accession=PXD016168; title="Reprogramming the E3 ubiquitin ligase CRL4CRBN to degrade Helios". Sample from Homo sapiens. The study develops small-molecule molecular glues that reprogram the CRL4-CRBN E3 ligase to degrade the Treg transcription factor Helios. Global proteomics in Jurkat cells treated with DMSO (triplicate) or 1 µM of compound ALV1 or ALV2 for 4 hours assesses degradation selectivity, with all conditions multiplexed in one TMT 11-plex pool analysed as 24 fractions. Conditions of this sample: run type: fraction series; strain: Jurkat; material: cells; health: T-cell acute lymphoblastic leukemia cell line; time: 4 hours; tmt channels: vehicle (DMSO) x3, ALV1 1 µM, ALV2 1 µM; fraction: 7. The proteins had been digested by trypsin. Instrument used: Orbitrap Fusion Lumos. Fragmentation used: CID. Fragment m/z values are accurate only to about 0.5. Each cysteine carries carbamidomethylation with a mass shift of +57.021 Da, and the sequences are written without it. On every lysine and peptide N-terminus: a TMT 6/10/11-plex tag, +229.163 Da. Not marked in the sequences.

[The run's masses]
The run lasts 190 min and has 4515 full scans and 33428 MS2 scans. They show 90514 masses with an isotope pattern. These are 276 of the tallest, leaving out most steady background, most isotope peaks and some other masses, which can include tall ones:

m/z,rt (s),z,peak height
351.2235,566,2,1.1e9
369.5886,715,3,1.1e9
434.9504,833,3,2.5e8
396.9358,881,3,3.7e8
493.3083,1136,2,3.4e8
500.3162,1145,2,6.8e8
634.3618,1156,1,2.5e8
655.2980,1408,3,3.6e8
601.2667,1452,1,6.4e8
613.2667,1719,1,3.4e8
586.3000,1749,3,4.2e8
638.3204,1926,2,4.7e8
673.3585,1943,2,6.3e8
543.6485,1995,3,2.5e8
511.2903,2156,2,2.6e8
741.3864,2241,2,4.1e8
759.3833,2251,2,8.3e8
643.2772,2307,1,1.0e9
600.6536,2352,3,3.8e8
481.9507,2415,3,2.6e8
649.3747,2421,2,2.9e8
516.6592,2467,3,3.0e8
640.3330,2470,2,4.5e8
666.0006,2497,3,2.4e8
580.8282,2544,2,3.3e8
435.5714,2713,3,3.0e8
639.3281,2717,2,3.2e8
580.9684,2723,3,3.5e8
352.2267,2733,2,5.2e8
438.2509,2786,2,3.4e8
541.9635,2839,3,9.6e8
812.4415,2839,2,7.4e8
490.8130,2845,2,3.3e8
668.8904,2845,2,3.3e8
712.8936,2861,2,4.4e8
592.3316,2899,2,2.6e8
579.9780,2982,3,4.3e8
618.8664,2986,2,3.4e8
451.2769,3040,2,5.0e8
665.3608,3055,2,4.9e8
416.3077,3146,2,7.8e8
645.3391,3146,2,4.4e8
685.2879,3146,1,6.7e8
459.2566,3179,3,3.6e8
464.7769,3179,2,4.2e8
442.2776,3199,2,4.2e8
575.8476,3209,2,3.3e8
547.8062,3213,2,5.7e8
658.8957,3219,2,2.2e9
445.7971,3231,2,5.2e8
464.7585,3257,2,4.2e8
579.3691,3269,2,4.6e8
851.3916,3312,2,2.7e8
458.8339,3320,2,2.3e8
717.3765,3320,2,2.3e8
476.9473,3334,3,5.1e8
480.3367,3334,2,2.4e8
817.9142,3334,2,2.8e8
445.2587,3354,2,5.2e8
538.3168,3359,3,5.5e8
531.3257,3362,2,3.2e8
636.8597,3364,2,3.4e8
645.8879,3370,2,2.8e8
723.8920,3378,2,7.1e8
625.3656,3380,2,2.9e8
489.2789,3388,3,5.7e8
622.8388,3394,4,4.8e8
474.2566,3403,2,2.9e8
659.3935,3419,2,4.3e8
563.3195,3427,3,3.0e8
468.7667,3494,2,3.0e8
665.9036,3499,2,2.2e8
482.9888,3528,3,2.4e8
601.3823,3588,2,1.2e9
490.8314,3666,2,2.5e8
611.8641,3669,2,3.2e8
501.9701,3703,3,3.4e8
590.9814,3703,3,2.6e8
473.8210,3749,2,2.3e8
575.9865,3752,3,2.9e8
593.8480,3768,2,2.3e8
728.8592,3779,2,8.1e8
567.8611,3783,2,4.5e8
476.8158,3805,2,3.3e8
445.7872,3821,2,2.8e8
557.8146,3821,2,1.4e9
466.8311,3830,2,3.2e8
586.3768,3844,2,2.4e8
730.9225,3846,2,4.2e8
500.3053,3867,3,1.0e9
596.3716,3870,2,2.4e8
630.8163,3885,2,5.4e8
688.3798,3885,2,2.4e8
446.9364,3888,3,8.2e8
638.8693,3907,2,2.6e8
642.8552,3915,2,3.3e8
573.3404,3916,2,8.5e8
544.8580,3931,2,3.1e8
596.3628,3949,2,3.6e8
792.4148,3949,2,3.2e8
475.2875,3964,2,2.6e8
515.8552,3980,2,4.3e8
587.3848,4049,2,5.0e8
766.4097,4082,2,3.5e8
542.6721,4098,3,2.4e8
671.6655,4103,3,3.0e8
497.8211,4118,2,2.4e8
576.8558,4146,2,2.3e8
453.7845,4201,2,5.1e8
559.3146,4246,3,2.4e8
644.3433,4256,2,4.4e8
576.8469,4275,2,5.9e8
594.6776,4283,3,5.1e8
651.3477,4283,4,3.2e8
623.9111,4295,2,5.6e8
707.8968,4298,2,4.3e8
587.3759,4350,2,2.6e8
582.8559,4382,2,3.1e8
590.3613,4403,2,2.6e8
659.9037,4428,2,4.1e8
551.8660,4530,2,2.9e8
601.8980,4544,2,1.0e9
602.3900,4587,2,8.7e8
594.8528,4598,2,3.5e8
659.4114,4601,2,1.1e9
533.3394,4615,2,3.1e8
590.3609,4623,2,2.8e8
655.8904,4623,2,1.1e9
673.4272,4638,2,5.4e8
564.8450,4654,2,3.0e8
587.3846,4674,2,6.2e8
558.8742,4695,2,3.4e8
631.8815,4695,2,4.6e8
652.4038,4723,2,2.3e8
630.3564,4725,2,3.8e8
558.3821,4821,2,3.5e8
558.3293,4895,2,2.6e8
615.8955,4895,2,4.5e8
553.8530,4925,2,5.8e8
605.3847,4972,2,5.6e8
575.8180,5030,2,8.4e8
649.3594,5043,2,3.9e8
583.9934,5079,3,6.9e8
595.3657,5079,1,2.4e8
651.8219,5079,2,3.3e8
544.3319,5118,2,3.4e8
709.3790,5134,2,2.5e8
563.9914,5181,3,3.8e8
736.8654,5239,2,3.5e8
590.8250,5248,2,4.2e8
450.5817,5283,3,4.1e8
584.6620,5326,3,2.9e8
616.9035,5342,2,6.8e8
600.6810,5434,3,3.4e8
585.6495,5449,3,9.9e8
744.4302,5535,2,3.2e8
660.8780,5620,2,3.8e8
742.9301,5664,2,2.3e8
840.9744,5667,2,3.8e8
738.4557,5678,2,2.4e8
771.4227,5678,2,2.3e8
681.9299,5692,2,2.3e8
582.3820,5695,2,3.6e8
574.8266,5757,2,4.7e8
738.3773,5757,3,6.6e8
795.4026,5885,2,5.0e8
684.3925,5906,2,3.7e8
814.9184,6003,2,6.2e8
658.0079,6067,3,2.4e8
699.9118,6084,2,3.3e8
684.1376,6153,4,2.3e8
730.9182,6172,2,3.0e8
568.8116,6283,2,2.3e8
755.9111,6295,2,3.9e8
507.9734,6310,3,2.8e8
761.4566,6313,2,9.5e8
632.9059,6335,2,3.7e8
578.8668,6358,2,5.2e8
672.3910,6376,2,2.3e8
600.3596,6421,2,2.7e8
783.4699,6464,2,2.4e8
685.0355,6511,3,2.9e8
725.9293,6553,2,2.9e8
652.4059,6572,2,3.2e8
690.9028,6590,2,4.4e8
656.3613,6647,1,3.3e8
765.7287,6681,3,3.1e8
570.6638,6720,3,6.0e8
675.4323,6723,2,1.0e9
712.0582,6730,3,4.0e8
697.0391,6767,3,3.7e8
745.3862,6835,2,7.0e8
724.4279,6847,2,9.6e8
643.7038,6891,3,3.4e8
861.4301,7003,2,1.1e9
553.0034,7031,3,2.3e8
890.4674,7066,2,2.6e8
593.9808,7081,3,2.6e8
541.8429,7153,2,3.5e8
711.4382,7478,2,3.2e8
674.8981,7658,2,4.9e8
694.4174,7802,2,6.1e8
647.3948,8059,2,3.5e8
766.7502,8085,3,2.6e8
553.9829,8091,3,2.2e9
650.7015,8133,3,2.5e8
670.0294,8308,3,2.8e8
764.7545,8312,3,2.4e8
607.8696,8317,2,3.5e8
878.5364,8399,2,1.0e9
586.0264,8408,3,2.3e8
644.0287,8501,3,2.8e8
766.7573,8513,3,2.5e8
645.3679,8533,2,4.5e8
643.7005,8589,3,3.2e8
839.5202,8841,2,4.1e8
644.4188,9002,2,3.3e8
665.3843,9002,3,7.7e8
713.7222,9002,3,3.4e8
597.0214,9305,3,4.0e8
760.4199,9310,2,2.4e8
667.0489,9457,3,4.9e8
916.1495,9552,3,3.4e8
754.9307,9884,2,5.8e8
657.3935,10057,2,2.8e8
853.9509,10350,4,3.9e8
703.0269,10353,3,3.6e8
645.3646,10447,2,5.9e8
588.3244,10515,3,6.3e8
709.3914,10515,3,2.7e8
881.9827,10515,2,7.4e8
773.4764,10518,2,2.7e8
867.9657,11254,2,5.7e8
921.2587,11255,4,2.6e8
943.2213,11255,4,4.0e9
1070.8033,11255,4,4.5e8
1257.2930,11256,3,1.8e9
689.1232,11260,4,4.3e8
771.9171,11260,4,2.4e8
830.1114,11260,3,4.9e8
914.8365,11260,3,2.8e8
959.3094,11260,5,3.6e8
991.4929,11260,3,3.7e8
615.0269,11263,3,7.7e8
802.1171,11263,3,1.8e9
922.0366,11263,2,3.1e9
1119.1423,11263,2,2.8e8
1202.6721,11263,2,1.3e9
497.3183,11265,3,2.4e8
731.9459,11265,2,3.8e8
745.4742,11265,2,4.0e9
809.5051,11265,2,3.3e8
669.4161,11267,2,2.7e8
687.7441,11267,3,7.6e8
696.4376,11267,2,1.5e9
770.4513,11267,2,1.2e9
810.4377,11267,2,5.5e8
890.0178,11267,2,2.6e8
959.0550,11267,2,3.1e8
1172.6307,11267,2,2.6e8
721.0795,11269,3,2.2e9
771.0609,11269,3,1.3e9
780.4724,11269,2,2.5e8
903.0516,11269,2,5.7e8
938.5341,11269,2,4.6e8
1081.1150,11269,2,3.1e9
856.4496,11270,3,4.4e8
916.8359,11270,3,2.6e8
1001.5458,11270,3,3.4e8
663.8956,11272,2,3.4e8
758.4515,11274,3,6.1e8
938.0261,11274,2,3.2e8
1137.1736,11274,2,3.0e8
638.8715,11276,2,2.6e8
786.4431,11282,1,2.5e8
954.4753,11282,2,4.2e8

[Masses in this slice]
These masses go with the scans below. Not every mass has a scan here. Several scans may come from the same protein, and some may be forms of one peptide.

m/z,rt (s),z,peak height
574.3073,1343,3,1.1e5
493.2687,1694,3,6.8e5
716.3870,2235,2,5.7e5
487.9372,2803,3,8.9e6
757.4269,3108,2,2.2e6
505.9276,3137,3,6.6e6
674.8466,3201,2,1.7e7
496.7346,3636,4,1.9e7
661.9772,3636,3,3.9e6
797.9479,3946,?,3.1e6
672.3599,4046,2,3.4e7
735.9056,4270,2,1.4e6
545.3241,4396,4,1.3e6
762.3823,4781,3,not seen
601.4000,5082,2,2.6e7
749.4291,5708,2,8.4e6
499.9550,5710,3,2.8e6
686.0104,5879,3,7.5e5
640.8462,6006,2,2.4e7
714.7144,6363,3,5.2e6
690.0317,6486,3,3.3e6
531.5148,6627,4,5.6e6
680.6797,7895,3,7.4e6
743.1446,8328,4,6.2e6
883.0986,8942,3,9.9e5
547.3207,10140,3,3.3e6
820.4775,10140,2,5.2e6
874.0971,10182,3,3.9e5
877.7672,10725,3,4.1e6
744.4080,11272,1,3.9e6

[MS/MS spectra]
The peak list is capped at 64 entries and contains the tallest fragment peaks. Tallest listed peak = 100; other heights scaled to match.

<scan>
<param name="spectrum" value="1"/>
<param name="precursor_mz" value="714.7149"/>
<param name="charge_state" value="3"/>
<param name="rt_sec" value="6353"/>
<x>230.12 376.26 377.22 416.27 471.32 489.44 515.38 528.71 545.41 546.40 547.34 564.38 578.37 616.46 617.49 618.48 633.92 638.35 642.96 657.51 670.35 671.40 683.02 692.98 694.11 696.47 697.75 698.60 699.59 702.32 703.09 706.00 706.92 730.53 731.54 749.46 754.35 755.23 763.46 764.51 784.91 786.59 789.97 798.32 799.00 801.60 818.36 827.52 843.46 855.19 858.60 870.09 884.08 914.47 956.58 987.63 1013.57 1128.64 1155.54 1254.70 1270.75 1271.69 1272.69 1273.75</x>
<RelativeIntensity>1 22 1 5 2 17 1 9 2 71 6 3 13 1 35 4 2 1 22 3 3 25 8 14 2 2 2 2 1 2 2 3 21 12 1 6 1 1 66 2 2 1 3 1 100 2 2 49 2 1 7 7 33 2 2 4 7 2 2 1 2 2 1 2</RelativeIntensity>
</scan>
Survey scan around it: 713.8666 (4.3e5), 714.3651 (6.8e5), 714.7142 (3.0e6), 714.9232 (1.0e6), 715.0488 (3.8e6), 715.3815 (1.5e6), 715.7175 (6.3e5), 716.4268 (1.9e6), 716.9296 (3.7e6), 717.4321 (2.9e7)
Proposed peptide: CVGHEEDVEGALAGLK
Confidence: 99%
From: Cell division cycle-associated protein 4 (CDCA4, Q9BXL8)
Fragment ions: 376.26 y1, 489.44 y2, 546.40 y3, 617.49 y4, 730.53 y5, 801.60 y6, 858.60 y7, 987.63 y8, 528.71 b7(2+), 1155.54 b8, 578.37 b8(2+), 642.96 b9(2+), 671.40 b10(2+), 706.92 b11(2+), 763.46 b12(2+), 884.08 b15(2+), 697.75 b11-18(2+), 799.00 y13(2+) or b13(2+), 827.52 y14(2+) or b14(2+), 377.22 y1 isotope, 547.34 y3 isotope, 618.48 y4 isotope, 731.54 y5 isotope

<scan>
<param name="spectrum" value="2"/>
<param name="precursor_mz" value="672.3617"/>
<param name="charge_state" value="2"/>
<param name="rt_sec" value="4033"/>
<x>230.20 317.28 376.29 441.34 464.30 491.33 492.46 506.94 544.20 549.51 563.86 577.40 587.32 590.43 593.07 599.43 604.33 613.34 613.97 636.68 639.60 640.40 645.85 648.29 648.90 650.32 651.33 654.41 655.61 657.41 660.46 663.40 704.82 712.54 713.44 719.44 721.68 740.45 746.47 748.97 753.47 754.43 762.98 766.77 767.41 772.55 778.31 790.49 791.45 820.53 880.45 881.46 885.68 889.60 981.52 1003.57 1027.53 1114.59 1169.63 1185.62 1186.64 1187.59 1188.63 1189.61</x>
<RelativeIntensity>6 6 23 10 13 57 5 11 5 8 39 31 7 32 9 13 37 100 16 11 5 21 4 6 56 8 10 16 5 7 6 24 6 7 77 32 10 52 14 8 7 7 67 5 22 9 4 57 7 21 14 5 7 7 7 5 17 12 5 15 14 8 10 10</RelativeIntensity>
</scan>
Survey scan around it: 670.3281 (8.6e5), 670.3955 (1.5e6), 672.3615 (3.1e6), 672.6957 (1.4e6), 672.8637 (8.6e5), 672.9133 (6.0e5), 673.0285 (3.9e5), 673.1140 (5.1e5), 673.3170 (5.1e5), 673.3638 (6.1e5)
Proposed peptide: SFLYPGSSTR
Confidence: 99%
From: Denticleless protein homolog (DTL, Q9NZJ0)
Fragment ions: 604.33 y6, 767.41 y7, 880.45 y8, 1027.53 y9, 317.28 b1, 464.30 b2, 577.40 b3, 740.45 b4, 981.52 b7, 1169.63 b9, 587.32 y6-17, 549.51 a3, 712.54 a4, 663.40 precursor-18(2+), 881.46 y8 isotope

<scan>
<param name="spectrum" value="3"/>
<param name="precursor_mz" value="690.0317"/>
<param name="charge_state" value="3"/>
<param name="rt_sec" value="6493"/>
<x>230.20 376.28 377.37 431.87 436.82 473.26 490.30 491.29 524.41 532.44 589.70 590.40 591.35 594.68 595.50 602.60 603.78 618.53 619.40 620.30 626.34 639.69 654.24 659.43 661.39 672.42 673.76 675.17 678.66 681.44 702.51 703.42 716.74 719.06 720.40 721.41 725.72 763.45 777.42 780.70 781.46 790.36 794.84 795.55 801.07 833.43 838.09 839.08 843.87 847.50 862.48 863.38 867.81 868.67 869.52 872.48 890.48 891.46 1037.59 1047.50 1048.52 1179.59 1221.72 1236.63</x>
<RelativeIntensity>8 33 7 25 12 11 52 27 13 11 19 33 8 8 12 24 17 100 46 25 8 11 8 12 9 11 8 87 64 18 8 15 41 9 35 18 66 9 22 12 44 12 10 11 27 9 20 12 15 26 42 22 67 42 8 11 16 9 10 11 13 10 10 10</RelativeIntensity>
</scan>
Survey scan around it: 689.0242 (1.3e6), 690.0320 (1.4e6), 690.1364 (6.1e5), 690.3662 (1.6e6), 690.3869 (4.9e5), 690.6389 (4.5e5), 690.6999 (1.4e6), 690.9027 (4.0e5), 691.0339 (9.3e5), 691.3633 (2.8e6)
Proposed peptide: EEQFVGQMGLTENK
Confidence: 99%
From: PDZ domain-containing protein 8 (PDZD8, Q8NEN9)
Fragment ions: 376.28 y1, 490.30 y2, 619.40 y3, 720.40 y4, 833.43 y5, 890.48 y6, 763.45 b4, 862.48 b5, 1047.50 b7, 524.41 b7(2+), 589.70 b8(2+), 618.53 b9(2+), 675.17 b10(2+), 725.72 b11(2+), 790.36 b12(2+), 473.26 y2-17, 702.51 y4-18, 703.42 y4-17, 872.48 y6-18, 594.68 y9-18(2+), 838.09 b13-18(2+), 377.37 y1 isotope, 721.41 y4 isotope, 863.38 b5 isotope, 891.46 y6 isotope

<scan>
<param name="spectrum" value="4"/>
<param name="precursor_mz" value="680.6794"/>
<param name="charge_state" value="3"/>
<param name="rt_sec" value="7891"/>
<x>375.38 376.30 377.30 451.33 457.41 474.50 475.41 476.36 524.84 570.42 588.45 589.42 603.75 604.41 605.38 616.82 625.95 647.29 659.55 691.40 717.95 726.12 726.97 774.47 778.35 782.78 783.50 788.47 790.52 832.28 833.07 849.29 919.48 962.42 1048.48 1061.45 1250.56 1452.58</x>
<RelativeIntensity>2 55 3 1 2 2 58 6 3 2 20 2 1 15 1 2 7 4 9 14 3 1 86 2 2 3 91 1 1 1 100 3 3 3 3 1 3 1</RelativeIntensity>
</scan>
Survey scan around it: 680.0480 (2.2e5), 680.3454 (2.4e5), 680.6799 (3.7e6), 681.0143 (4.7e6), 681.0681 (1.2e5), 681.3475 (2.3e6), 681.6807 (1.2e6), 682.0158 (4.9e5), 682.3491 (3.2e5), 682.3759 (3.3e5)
Proposed peptide: DMQPSMESDMALVK
Confidence: 99%
From: Microtubule-associated protein 4 (MAP4, P27816)
Fragment ions: 376.30 y1, 475.41 y2, 588.45 y3, 659.55 y4, 790.52 y5, 604.41 b3, 788.47 b5, 919.48 b6, 1048.48 b7, 524.84 b7(2+), 1250.56 b9, 625.95 b9(2+), 691.40 b10(2+), 1452.58 b11, 726.97 b11(2+), 833.07 b13(2+), 457.41 y2-18, 616.82 b9-18(2+), 717.95 b11-18(2+), 377.30 y1 isotope, 589.42 y3 isotope, 605.38 b3 isotope

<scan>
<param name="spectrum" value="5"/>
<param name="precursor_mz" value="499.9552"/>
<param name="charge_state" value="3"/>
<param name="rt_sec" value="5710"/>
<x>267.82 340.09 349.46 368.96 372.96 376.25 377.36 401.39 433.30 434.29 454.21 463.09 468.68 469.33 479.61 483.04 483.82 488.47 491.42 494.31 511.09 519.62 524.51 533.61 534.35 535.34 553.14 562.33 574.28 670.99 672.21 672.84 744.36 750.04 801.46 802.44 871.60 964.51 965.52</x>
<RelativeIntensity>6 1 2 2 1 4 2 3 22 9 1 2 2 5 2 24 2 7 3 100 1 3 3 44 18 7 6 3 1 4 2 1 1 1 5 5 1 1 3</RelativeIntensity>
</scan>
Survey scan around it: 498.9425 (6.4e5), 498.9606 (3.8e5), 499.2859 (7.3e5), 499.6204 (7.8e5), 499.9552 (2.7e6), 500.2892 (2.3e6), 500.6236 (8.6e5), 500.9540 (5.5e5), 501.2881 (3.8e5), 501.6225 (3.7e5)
Proposed peptide: LVNMGGYTGK
Confidence: 99%
From: Schlafen family member 11 (SLFN11, Q7Z7L1) (or a close relative)
Fragment ions: 376.25 y1, 433.30 y2, 534.35 y3, 267.82 y3(2+), 349.46 y4(2+), 801.46 b6, 401.39 b6(2+), 964.51 b7, 483.04 b7(2+), 533.61 b8(2+), 524.51 b8-18(2+), 494.31 precursor-18(3+), 434.29 y2 isotope, 535.34 y3 isotope

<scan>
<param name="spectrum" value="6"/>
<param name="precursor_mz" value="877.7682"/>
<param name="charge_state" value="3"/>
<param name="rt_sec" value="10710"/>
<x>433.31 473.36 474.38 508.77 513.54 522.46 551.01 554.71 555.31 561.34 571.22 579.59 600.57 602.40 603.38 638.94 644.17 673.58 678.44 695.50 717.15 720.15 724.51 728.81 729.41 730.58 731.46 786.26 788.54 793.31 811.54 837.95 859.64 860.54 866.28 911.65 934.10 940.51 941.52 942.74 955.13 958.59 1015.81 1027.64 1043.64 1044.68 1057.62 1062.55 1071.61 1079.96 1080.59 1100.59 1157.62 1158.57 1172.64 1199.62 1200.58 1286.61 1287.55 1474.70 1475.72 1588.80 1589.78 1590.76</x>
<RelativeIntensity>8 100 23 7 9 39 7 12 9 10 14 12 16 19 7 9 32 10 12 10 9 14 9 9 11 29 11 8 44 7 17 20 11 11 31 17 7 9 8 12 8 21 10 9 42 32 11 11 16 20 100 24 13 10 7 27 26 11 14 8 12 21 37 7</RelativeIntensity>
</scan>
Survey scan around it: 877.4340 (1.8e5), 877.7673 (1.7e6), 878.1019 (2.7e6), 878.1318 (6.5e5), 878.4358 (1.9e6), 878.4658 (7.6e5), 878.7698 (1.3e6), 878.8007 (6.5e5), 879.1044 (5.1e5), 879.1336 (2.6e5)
Proposed peptide: IMGFDFCVSSTNPSEQEPK
Confidence: 99%
From: SCY1-like protein 2 (SCYL2, Q6P3W7)
Fragment ions: 473.36 y2, 602.40 y3, 730.58 y4, 859.64 y5, 1043.64 y7, 522.46 y7(2+), 1157.62 y8, 579.59 y8(2+), 673.58 y10(2+), 717.15 y11(2+), 678.44 b4, 793.31 b5, 940.51 b6, 1100.59 b7, 551.01 b7(2+), 1199.62 b8, 1286.61 b9, 644.17 b9(2+), 1474.70 b11, 1588.80 b12, 1015.81 b16(2+), 942.74 b15-18(2+), 1079.96 b17(2+) or y17(2+), 603.38 y3 isotope, 731.46 y4 isotope, 1044.68 y7 isotope, 1158.57 y8 isotope, 1200.58 b8 isotope

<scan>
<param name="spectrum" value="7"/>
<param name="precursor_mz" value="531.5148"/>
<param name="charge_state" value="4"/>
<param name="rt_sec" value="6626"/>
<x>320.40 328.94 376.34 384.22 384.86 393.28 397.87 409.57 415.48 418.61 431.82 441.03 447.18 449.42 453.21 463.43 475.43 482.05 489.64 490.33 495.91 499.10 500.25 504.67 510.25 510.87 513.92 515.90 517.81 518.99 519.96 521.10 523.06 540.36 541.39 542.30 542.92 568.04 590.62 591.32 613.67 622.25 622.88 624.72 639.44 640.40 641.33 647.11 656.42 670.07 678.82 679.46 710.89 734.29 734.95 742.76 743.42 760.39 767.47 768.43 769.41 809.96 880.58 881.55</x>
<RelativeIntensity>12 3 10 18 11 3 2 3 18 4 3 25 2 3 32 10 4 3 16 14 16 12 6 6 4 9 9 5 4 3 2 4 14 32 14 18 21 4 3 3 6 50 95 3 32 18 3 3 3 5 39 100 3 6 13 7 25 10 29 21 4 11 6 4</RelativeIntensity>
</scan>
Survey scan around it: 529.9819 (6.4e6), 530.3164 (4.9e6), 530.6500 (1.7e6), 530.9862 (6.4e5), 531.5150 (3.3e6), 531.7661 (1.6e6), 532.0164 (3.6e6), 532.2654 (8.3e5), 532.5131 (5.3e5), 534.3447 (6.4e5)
Proposed peptide: YFVQLCSALEHM(ox)HSR
Confidence: 99%
From: Serine/threonine-protein kinase Nek7 (NEK7, Q8TDX7)
Fragment ions: 463.43 y7(2+), 499.10 y8(2+), 542.30 y9(2+), 622.25 y10(2+), 415.48 y10(3+), 678.82 y11(2+), 453.21 y11(3+), 495.91 y12(3+), 393.28 b1, 540.36 b2, 639.44 b3, 767.47 b4, 880.58 b5, 541.39 b2 isotope, 881.55 b5 isotope

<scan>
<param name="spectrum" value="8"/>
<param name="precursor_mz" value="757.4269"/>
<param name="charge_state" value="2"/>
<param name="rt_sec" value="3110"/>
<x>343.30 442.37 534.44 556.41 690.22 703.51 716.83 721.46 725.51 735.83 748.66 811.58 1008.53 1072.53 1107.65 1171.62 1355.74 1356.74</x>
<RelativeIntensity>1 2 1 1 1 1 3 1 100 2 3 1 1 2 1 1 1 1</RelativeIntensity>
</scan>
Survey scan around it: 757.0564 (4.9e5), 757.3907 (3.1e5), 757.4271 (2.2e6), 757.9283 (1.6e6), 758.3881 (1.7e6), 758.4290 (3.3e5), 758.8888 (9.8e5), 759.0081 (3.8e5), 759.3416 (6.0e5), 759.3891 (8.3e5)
Proposed peptide: LVNM(ox)GGYTGK
Confidence: 90%
From: Schlafen family member 11 (SLFN11, Q7Z7L1) (or a close relative)
Fragment ions: 534.44 y3, 343.30 b1, 442.37 b2, 556.41 b3, 748.66 precursor-18(2+)

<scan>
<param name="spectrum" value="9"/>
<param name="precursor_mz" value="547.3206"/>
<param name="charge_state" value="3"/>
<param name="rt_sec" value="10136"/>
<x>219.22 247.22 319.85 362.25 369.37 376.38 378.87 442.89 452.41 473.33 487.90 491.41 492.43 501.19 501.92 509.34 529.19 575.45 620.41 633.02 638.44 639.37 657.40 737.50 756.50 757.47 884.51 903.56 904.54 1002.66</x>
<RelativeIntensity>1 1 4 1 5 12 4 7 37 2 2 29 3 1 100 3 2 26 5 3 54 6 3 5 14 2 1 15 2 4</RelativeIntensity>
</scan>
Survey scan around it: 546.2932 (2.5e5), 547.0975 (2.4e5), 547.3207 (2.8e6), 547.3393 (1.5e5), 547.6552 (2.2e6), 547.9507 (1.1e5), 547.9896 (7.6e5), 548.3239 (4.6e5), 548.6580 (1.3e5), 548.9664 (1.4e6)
Proposed peptide: QEVAVFVFDK
Confidence: 99%
From: SCY1-like protein 2 (SCYL2, Q6P3W7)
Fragment ions: 376.38 y1, 491.41 y2, 638.44 y3, 319.85 y3(2+), 737.50 y4, 369.37 y4(2+), 884.51 y5, 442.89 y5(2+), 657.40 b4, 756.50 b5, 378.87 b5(2+), 903.56 b6, 452.41 b6(2+), 1002.66 b7, 501.92 b7(2+), 575.45 b8(2+), 620.41 y3-18, 757.47 b5 isotope, 904.54 b6 isotope

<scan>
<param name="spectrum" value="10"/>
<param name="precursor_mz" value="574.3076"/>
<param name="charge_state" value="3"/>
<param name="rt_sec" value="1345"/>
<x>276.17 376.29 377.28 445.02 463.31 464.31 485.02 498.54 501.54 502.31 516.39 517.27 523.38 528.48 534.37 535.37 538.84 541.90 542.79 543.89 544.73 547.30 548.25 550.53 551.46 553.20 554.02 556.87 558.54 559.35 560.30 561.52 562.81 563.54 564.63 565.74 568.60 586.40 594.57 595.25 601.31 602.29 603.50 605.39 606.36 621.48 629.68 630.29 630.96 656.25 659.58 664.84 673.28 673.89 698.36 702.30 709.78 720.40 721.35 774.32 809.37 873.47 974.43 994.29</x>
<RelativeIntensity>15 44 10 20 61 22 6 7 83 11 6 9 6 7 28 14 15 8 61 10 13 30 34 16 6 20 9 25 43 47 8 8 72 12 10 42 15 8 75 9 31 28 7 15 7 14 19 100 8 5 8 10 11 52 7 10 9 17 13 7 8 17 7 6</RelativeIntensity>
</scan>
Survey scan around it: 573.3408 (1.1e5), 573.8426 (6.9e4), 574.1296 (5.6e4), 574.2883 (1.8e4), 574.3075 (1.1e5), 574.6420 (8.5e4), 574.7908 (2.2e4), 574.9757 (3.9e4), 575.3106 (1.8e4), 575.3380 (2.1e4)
Proposed peptide: QCQQNLDAASK
Confidence: 99%
From: Mitotic spindle assembly checkpoint protein MAD1 (MAD1L1, Q9Y6D9)
Fragment ions: 376.29 y1, 463.31 y2, 534.37 y3, 605.39 y4, 720.40 y5, 774.32 b4, 445.02 b5(2+), 501.54 b6(2+), 558.54 b7(2+), 594.57 b8(2+), 630.29 b9(2+), 516.39 y3-18, 517.27 y3-17, 673.28 b10(2+) or y10-18(2+), 568.60 precursor-18(3+), 377.28 y1 isotope, 464.31 y2 isotope, 606.36 y4 isotope

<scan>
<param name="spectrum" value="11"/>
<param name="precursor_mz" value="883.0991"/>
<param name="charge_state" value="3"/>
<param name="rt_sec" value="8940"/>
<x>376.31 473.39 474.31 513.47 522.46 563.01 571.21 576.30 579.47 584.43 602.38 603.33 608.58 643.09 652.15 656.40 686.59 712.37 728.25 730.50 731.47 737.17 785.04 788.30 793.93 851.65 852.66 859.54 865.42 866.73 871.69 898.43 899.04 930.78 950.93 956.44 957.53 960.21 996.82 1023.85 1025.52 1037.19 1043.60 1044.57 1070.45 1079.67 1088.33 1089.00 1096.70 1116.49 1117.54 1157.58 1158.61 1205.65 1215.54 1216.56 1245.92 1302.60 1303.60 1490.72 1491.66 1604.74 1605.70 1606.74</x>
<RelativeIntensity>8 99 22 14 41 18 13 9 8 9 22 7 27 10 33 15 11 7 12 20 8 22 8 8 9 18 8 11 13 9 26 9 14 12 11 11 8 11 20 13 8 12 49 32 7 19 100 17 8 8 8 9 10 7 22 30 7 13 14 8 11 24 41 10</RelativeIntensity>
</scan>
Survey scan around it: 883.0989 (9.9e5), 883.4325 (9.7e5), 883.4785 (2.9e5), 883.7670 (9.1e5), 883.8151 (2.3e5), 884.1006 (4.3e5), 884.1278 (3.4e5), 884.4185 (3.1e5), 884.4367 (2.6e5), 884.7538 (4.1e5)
Relative to scan 6, the neutral mass is about 15.99 Da heavier. The peaks in common include that scan's y2, y3, y4, y5, y7, y7(2+), y8 and y8(2+). Moved by the same mass, divided by the ion's charge: that scan's b6 to 956.44, b7 to 1116.49, b8 to 1215.54, b9 to 1302.60, b9(2+) to 652.15.
Proposed peptide: IM(ox)GFDFCVSSTNPSEQEPK
Confidence: 99%
From: SCY1-like protein 2 (SCYL2, Q6P3W7)
Fragment ions: 376.31 y1, 473.39 y2, 602.38 y3, 730.50 y4, 859.54 y5, 1043.60 y7, 522.46 y7(2+), 1157.58 y8, 579.47 y8(2+), 1079.67 y17(2+), 956.44 b6, 1116.49 b7, 1215.54 b8, 1302.60 b9, 652.15 b9(2+), 1490.72 b11, 1604.74 b12, 851.65 b13(2+), 1088.33 b17(2+), 584.43 y3-18, 712.37 y4-18, 1025.52 y7-18, 1070.45 y17-18(2+), 686.59 b10-18(2+), 793.93 b12-18(2+), 474.31 y2 isotope, 603.33 y3 isotope, 731.47 y4 isotope, 957.53 b6 isotope, 1044.57 y7 isotope

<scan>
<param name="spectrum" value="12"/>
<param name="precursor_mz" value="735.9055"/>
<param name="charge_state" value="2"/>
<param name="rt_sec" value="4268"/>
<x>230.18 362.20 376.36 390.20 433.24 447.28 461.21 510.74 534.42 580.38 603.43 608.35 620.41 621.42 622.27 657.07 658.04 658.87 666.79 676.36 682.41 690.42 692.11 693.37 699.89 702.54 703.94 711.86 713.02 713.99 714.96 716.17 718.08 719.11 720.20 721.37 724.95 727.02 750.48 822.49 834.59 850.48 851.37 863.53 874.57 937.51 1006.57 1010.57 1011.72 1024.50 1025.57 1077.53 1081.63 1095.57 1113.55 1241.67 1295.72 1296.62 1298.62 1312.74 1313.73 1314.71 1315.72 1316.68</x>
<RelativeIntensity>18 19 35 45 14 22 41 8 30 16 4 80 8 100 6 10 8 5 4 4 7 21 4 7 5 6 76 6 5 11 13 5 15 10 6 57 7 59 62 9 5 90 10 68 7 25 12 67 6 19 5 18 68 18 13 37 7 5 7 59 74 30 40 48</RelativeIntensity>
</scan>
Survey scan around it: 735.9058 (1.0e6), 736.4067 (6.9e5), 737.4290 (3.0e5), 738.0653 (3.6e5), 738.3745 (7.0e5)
Proposed peptide: CAFLESSAK
Confidence: 99%
From: Ras-related protein Rap-1b (RAP1B, P61224) (or a close relative)
Fragment ions: 376.36 y1, 447.28 y2, 534.42 y3, 621.42 y4, 750.48 y5, 863.53 y6, 1010.57 y7, 1081.63 y8, 390.20 b1, 461.21 b2, 608.35 b3, 721.37 b4, 850.48 b5, 937.51 b6, 1024.50 b7, 1095.57 b8, 603.43 y4-18, 1006.57 b7-18, 1077.53 b8-18, 362.20 a1, 433.24 a2, 580.38 a3, 693.37 a4, 822.49 a5, 727.02 precursor-18(2+), 622.27 y4 isotope, 851.37 b5 isotope, 1011.72 y7 isotope, 1025.57 b7 isotope

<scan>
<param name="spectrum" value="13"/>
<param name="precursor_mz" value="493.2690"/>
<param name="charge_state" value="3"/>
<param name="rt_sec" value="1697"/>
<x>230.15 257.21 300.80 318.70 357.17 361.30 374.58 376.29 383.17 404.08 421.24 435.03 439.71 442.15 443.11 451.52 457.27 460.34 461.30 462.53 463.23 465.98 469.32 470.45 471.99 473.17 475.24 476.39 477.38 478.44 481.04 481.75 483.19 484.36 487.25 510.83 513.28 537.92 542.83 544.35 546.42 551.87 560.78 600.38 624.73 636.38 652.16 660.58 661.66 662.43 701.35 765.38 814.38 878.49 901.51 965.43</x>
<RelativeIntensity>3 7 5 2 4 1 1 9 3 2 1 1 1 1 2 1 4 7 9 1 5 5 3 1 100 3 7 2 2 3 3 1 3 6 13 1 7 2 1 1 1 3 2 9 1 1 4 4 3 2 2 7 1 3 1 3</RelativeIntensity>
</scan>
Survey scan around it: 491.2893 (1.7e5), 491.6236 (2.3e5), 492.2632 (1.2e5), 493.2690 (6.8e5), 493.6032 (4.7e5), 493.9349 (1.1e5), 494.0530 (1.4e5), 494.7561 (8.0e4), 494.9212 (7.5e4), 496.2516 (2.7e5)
Proposed peptide: M(ox)QMELSHK
Confidence: 75%
Other possibilities: MQM(ox)ELSHK [25%]
The site of the modification is ambiguous.
From: Mitotic spindle assembly checkpoint protein MAD1 (MAD1L1, Q9Y6D9)
Fragment ions (best match): 376.29 y1, 513.28 y2, 257.21 y2(2+), 600.38 y3, 300.80 y3(2+), 357.17 y4(2+), 765.38 b4, 383.17 b4(2+), 878.49 b5, 965.43 b6, 477.38 a2, 487.25 y6(2+) or b2-18

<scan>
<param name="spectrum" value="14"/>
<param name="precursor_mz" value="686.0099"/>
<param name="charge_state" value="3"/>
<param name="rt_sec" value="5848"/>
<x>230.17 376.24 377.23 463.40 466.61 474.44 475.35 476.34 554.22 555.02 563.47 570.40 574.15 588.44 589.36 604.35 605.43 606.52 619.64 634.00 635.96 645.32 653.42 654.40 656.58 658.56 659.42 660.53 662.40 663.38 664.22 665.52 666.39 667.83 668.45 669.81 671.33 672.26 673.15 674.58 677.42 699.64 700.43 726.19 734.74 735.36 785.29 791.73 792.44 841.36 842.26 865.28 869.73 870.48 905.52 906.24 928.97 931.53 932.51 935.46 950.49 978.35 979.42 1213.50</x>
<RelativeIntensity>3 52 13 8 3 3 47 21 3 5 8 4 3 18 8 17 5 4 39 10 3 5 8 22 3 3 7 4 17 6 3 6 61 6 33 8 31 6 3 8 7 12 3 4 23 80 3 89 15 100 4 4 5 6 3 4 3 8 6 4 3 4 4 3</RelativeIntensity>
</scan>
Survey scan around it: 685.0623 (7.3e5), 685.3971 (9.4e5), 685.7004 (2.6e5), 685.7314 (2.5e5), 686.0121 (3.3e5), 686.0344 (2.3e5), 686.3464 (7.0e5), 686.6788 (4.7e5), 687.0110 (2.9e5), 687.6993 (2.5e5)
Against scan 4, this peptide measures about 15.99 Da heavier. The peaks in common include scan 4's b3, y1, y2, y3 and y4. Moved by the same mass, divided by the ion's charge: scan 4's b6 to 935.46, b9(2+) to 634.00, b10(2+) to 699.64, b11(2+) to 734.74, b13(2+) to 841.36.
Proposed peptide: DMQPSM(ox)ESDMALVK
Confidence: 85%
Other possibilities: something unlisted [15%]
From: Microtubule-associated protein 4 (MAP4, P27816)
Fragment ions: 376.24 y1, 475.35 y2, 588.44 y3, 659.42 y4, 905.52 y6, 604.35 b3, 935.46 b6, 634.00 b9(2+), 699.64 b10(2+), 734.74 b11(2+), 791.73 b12(2+), 841.36 b13(2+), 570.40 y3-18, 377.23 y1 isotope, 589.36 y3 isotope, 605.43 b3 isotope, 660.53 y4 isotope

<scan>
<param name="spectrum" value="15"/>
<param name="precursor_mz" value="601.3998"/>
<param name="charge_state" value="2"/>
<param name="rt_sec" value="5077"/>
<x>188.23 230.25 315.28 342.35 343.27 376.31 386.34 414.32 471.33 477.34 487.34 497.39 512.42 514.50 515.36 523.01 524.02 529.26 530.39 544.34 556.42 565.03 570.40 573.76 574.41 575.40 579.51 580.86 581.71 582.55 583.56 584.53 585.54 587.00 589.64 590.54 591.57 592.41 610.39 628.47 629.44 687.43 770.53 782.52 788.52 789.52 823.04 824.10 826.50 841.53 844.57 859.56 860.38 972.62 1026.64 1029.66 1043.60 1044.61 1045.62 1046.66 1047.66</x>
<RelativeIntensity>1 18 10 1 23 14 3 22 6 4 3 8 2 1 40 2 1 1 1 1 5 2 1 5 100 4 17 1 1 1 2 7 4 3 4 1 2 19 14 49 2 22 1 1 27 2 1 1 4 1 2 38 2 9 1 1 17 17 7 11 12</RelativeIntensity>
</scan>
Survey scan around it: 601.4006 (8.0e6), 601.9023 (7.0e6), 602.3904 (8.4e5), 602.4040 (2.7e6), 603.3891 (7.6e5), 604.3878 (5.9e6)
Proposed peptide: LATLPTK
Confidence: 99%
From: Phosphatidylinositol 4-kinase beta (PI4KB, Q9UBF8)
Fragment ions: 376.31 y1, 477.34 y2, 574.41 y3, 687.43 y4, 788.52 y5, 859.56 y6, 343.27 b1, 414.32 b2, 515.36 b3, 628.47 b4, 826.50 b6, 556.42 y3-18, 497.39 b3-18, 610.39 b4-18, 315.28 a1, 386.34 a2, 487.34 a3, 592.41 precursor-18(2+), 575.40 y3 isotope, 629.44 b4 isotope, 789.52 y5 isotope, 860.38 y6 isotope

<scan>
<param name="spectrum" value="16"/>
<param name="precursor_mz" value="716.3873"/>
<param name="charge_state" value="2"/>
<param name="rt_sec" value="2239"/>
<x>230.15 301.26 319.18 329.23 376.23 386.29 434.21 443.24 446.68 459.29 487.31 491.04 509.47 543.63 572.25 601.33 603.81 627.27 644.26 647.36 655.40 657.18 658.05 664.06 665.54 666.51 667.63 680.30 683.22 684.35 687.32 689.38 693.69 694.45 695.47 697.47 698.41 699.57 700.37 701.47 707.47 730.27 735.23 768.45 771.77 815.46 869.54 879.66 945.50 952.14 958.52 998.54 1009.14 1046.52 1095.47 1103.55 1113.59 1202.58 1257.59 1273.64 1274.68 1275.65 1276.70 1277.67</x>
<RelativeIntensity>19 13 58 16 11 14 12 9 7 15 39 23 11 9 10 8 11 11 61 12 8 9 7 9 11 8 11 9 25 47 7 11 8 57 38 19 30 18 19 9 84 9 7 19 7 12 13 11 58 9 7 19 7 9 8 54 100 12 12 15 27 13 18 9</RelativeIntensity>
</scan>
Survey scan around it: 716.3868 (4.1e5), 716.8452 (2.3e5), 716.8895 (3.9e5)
Proposed peptide: VGTPLATEDSGR
Confidence: 99%
From: Lysine-specific demethylase 4B (KDM4B, O94953)
Fragment ions: 319.18 y3, 434.21 y4, 735.23 y7, 945.50 y9, 1046.52 y10, 1103.55 y11, 329.23 b1, 386.29 b2, 487.31 b3, 697.47 b5, 768.45 b6, 869.54 b7, 998.54 b8, 1113.59 b9, 1257.59 b11, 1095.47 b9-18, 301.26 a1, 459.29 a3, 707.47 precursor-18(2+)

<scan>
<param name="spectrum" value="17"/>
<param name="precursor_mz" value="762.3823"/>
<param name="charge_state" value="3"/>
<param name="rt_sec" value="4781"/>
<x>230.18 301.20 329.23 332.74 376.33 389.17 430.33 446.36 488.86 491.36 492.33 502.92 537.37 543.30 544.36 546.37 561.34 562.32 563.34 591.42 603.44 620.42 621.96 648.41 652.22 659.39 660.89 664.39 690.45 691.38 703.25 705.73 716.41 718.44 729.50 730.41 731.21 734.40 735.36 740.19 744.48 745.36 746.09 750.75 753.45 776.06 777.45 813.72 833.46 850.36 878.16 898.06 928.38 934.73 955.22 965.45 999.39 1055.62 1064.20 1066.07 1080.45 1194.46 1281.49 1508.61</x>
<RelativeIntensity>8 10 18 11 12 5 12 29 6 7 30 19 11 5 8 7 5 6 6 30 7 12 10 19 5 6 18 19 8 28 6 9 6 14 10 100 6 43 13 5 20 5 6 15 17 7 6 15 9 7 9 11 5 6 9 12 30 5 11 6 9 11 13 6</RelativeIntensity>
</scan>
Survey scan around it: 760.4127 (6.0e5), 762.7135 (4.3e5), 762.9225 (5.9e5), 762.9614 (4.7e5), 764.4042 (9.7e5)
Proposed peptide: SIPHINLSNDDDDEDK
Confidence: 99%
From: Lymphokine-activated killer T-cell-originated protein kinase (PBK, Q96KB5)
Fragment ions: 376.33 y1, 491.36 y2, 620.42 y3, 735.36 y4, 850.36 y5, 965.45 y6, 1080.45 y7, 1194.46 y8, 1281.49 y9, 1508.61 y11, 928.38 y14(2+), 430.33 b2, 664.39 b4, 332.74 b4(2+), 777.45 b5, 389.17 b5(2+), 446.36 b6(2+), 502.92 b7(2+), 546.37 b8(2+), 660.89 b10(2+), 718.44 b11(2+), 776.06 b12(2+), 833.46 b13(2+), 898.06 b14(2+), 746.09 y11-18(2+), 537.37 b8-18(2+)

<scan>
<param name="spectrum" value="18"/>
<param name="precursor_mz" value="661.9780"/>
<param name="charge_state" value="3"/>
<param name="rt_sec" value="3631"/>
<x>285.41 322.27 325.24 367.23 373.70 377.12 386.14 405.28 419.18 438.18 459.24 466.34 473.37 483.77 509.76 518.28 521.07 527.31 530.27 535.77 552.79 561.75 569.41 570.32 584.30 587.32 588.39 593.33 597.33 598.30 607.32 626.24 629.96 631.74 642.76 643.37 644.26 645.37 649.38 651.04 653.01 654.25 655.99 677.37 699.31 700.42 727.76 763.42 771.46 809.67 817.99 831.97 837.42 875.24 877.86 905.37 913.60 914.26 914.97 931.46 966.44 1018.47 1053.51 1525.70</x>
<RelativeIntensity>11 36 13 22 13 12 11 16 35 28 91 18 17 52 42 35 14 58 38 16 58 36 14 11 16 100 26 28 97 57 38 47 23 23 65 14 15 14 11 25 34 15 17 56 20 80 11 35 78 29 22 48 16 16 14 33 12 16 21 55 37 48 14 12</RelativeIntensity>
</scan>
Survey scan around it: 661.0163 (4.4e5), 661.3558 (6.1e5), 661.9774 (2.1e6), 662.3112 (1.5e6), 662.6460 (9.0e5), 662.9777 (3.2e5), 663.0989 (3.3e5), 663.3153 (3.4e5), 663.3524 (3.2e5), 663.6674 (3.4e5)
Proposed peptide: HYFCESCALQHFR
Confidence: 99%
From: E3 ubiquitin-protein ligase RNF113A (RNF113A, O15541)
Fragment ions: 322.27 y2, 459.24 y3, 587.32 y4, 700.42 y5, 771.46 y6, 386.14 y6(2+), 931.46 y7, 466.34 y7(2+), 1018.47 y8, 509.76 y8(2+), 727.76 y11(2+), 809.67 y12(2+), 367.23 b1, 530.27 b2, 677.37 b3, 837.42 b4, 419.18 b4(2+), 966.44 b5, 483.77 b5(2+), 1053.51 b6, 527.31 b6(2+), 607.32 b7(2+), 642.76 b8(2+), 699.31 b9(2+), 1525.70 b10, 763.42 b10(2+), 831.97 b11(2+), 905.37 b12(2+), 518.28 b6-18(2+), 649.38 a3, 655.99 precursor-18(3+), 588.39 y4 isotope

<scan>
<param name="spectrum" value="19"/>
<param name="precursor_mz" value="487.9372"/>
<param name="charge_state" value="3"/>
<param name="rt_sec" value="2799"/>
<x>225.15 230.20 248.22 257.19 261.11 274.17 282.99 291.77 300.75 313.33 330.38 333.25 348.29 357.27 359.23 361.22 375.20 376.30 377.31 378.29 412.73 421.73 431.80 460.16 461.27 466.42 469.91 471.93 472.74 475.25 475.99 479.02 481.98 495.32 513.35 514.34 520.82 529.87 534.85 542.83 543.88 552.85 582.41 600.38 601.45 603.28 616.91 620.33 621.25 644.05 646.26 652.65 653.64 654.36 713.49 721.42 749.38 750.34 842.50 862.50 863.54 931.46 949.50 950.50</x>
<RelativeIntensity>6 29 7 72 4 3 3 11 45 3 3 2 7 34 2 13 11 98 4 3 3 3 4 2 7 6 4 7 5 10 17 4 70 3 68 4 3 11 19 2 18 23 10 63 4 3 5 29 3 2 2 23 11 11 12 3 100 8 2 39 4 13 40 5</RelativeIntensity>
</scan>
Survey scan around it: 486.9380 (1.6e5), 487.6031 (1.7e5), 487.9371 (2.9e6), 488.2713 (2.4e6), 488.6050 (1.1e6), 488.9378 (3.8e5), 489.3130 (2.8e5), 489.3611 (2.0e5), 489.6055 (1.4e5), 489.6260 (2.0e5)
Proposed peptide: MQMELSHK
Confidence: 99%
From: Mitotic spindle assembly checkpoint protein MAD1 (MAD1L1, Q9Y6D9)
Fragment ions: 376.30 y1, 513.35 y2, 257.19 y2(2+), 600.38 y3, 300.75 y3(2+), 713.49 y4, 357.27 y4(2+), 842.50 y5, 421.73 y5(2+), 361.22 b1, 620.33 b3, 749.38 b4, 375.20 b4(2+), 862.50 b5, 431.80 b5(2+), 949.50 b6, 475.25 b6(2+), 543.88 b7(2+), 359.23 y1-17, 495.32 y2-18, 582.41 y3-18, 603.28 b3-17, 931.46 b6-18, 534.85 b7-18(2+), 333.25 a1, 461.27 a2, 481.98 precursor-18(3+), 377.31 y1 isotope, 514.34 y2 isotope, 601.45 y3 isotope, 621.25 b3 isotope, 750.34 b4 isotope, 863.54 b5 isotope, 950.50 b6 isotope

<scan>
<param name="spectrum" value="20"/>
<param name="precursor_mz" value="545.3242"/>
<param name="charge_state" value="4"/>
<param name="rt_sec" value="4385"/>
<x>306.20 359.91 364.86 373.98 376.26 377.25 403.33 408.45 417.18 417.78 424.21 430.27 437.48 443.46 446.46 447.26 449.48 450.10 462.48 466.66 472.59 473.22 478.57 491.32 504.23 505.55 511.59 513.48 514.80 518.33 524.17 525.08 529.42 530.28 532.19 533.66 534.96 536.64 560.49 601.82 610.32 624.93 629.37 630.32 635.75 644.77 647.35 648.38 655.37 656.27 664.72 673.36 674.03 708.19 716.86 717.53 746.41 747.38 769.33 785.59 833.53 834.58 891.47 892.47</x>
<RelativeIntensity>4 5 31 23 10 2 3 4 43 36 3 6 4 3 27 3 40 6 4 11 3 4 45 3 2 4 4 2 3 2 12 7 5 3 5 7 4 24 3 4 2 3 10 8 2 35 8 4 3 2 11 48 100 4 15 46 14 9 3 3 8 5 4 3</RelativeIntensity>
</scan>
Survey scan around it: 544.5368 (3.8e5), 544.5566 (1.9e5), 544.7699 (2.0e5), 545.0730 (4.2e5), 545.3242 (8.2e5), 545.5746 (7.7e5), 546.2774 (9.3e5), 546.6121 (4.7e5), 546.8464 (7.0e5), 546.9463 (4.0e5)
Proposed peptide: GSVSSVSPKPPSSFK
Confidence: 99%
From: Denticleless protein homolog (DTL, Q9NZJ0)
Fragment ions: 376.26 y1, 610.32 y3, 891.47 y6, 446.46 y6(2+), 624.93 y7(2+), 673.36 y8(2+), 449.48 y8(3+), 716.86 y9(2+), 478.57 y9(3+), 473.22 b3, 647.35 b5, 746.41 b6, 833.53 b7, 644.77 b9(2+), 629.37 b5-18, 417.18 b7(2+) or y7(3+), 377.25 y1 isotope, 747.38 b6 isotope, 834.58 b7 isotope

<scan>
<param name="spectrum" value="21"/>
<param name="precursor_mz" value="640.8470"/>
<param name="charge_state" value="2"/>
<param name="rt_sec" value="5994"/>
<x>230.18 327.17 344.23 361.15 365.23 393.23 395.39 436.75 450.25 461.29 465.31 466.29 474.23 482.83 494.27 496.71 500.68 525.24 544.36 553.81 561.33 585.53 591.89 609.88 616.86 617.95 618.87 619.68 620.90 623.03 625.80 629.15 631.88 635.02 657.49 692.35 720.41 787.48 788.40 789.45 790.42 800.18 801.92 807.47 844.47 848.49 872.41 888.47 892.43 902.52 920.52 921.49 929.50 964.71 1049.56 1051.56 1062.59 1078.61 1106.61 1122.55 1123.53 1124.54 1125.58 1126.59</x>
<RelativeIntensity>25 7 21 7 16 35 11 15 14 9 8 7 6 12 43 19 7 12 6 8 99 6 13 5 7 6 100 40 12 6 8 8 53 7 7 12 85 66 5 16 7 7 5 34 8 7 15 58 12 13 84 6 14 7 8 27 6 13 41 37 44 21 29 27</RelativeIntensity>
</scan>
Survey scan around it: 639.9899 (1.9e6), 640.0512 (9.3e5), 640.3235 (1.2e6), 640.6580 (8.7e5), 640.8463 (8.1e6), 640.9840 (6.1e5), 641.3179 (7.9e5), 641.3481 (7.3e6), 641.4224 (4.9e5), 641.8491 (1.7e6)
Proposed peptide: YTPESLWR
Confidence: 99%
From: Schlafen family member 11 (SLFN11, Q7Z7L1)
Fragment ions: 361.15 y2, 474.23 y3, 561.33 y4, 787.48 y6, 888.47 y7, 393.23 b1, 494.27 b2, 720.41 b4, 807.47 b5, 920.52 b6, 1106.61 b7, 344.23 y2-17, 544.36 y4-17, 789.45 b5-18, 902.52 b6-18, 365.23 a1, 1078.61 a7, 631.88 precursor-18(2+), 788.40 y6 isotope, 921.49 b6 isotope

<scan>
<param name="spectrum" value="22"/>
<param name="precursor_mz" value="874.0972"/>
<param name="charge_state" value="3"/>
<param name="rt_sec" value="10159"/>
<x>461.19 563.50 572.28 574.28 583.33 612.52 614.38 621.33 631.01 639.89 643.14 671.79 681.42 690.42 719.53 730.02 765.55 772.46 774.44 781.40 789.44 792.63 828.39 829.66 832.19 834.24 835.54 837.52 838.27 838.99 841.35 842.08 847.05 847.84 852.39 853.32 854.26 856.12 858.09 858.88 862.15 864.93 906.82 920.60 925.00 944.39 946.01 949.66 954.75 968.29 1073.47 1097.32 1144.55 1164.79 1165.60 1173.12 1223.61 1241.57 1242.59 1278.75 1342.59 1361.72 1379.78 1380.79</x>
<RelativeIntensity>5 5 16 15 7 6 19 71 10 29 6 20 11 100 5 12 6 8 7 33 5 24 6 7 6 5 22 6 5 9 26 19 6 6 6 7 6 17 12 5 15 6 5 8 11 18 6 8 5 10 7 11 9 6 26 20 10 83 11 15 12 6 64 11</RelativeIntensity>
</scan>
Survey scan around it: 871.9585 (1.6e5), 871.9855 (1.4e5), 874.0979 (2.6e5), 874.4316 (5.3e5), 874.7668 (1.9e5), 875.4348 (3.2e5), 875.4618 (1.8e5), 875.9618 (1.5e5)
Proposed peptide: AILGSYDSELTPAEYS(ph)PQLTR
Confidence: 98%
From: Mitotic spindle assembly checkpoint protein MAD1 (MAD1L1, Q9Y6D9)
Fragment ions: 614.38 y5, 781.40 y6, 944.39 y7, 1073.47 y8, 1144.55 y9, 1241.57 y10, 621.33 y10(2+), 1342.59 y11, 671.79 y11(2+), 949.66 b7, 1165.60 b9, 1278.75 b10, 639.89 b10(2+), 1379.78 b11, 690.42 b11(2+), 774.44 b13(2+), 838.99 b14(2+), 920.60 b15(2+), 1173.12 b19(2+), 572.28 y10-98(2+), 631.01 b10-18(2+), 1361.72 b11-18, 681.42 b11-18(2+), 730.02 b12-18(2+), 765.55 b13-18(2+), 1223.61 b20(2+) or y10-18, 1242.59 y10 isotope, 1380.79 b11 isotope

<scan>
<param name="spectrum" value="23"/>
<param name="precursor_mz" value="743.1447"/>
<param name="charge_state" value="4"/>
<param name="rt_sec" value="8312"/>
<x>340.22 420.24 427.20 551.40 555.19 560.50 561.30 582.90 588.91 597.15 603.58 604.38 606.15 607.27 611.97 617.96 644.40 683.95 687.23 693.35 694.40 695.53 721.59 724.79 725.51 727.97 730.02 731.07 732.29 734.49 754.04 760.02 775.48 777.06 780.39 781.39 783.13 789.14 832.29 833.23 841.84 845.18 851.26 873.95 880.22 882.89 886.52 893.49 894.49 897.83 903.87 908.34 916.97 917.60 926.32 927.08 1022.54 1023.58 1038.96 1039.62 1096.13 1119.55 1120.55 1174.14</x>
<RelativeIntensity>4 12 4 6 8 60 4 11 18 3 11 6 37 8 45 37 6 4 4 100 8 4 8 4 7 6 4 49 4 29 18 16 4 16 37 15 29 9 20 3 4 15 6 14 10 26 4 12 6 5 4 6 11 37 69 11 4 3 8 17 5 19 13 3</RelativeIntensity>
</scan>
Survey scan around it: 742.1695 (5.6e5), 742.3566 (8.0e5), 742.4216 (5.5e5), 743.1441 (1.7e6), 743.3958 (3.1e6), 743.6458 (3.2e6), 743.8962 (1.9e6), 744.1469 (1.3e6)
Proposed peptide: DLTVLDHTRPTALTSPELSSWSASR
Confidence: 99%
From: Lysine-specific demethylase 4B (KDM4B, O94953)
Fragment ions: 420.24 y4, 606.15 y5, 693.35 y6, 780.39 y7, 893.49 y8, 1022.54 y9, 1119.55 y10, 560.50 y10(2+), 886.52 b6, 775.48 b12(2+), 882.89 b14(2+), 588.91 b14(3+), 926.32 b15(2+), 617.96 b15(3+), 731.07 b18(3+), 760.02 b19(3+), 832.29 b13(2+) or y23-18(3+), 607.27 y5 isotope, 694.40 y6 isotope, 781.39 y7 isotope, 894.49 y8 isotope, 1120.55 y10 isotope

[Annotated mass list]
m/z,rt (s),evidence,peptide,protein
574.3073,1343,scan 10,QCQQNLDAASK,MAD1L1
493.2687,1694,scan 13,M(ox)QMELSHK (site uncertain),MAD1L1
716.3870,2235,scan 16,VGTPLATEDSGR,KDM4B
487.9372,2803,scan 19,MQMELSHK,MAD1L1
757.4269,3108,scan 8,LVNM(ox)GGYTGK,SLFN11 (or a close relative)
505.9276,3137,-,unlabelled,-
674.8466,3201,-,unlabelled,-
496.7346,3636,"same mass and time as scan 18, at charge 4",HYFCESCALQHFR,RNF113A
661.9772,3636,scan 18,HYFCESCALQHFR,RNF113A
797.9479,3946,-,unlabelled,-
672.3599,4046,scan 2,SFLYPGSSTR,DTL
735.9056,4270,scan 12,CAFLESSAK,RAP1B (or a close relative)
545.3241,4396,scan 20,GSVSSVSPKPPSSFK,DTL
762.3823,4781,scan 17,SIPHINLSNDDDDEDK,PBK
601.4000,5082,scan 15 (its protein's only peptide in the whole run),LATLPTK,PI4KB (rests on one peptide)
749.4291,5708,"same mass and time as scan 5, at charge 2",LVNMGGYTGK,SLFN11 (or a close relative)
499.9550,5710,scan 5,LVNMGGYTGK,SLFN11 (or a close relative)
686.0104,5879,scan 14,DMQPSM(ox)ESDMALVK,MAP4
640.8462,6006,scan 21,YTPESLWR,SLFN11
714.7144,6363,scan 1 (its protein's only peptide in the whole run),CVGHEEDVEGALAGLK,CDCA4 (rests on one peptide)
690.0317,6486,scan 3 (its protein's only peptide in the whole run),EEQFVGQMGLTENK,PDZD8 (rests on one peptide)
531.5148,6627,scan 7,YFVQLCSALEHM(ox)HSR,NEK7
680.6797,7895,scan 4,DMQPSMESDMALVK,MAP4
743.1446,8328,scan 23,DLTVLDHTRPTALTSPELSSWSASR,KDM4B
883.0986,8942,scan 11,IM(ox)GFDFCVSSTNPSEQEPK,SCYL2
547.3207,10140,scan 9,QEVAVFVFDK,SCYL2
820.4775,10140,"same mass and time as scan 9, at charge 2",QEVAVFVFDK,SCYL2
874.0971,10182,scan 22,AILGSYDSELTPAEYS(ph)PQLTR,MAD1L1
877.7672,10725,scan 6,IMGFDFCVSSTNPSEQEPK,SCYL2
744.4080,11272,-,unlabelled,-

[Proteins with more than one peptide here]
- Scans 2 and 20: 2 peptides of Denticleless protein homolog (DTL, Q9NZJ0). These scans cover residues 261-270 and 484-498 of its 730 residues.
- Scans 5, 8 and 21: 2 peptides of Schlafen family member 11 (SLFN11, Q7Z7L1). These scans cover residues 407-414 and 498-507 of its 901 residues. 1 of the peptides could also come from a close relative.
- Scans 6, 9 and 11: 2 peptides of SCY1-like protein 2 (SCYL2, Q6P3W7). These scans cover residues 59-68 and 194-212 of its 929 residues.
- Scans 10, 13, 19 and 22: 3 peptides of Mitotic spindle assembly checkpoint protein MAD1 (MAD1L1, Q9Y6D9). These scans cover residues 72-79, 133-143 and 413-433 of its 718 residues.
- Scans 16 and 23: 2 peptides of Lysine-specific demethylase 4B (KDM4B, O94953). These scans cover residues 338-362 and 1063-1074 of its 1096 residues.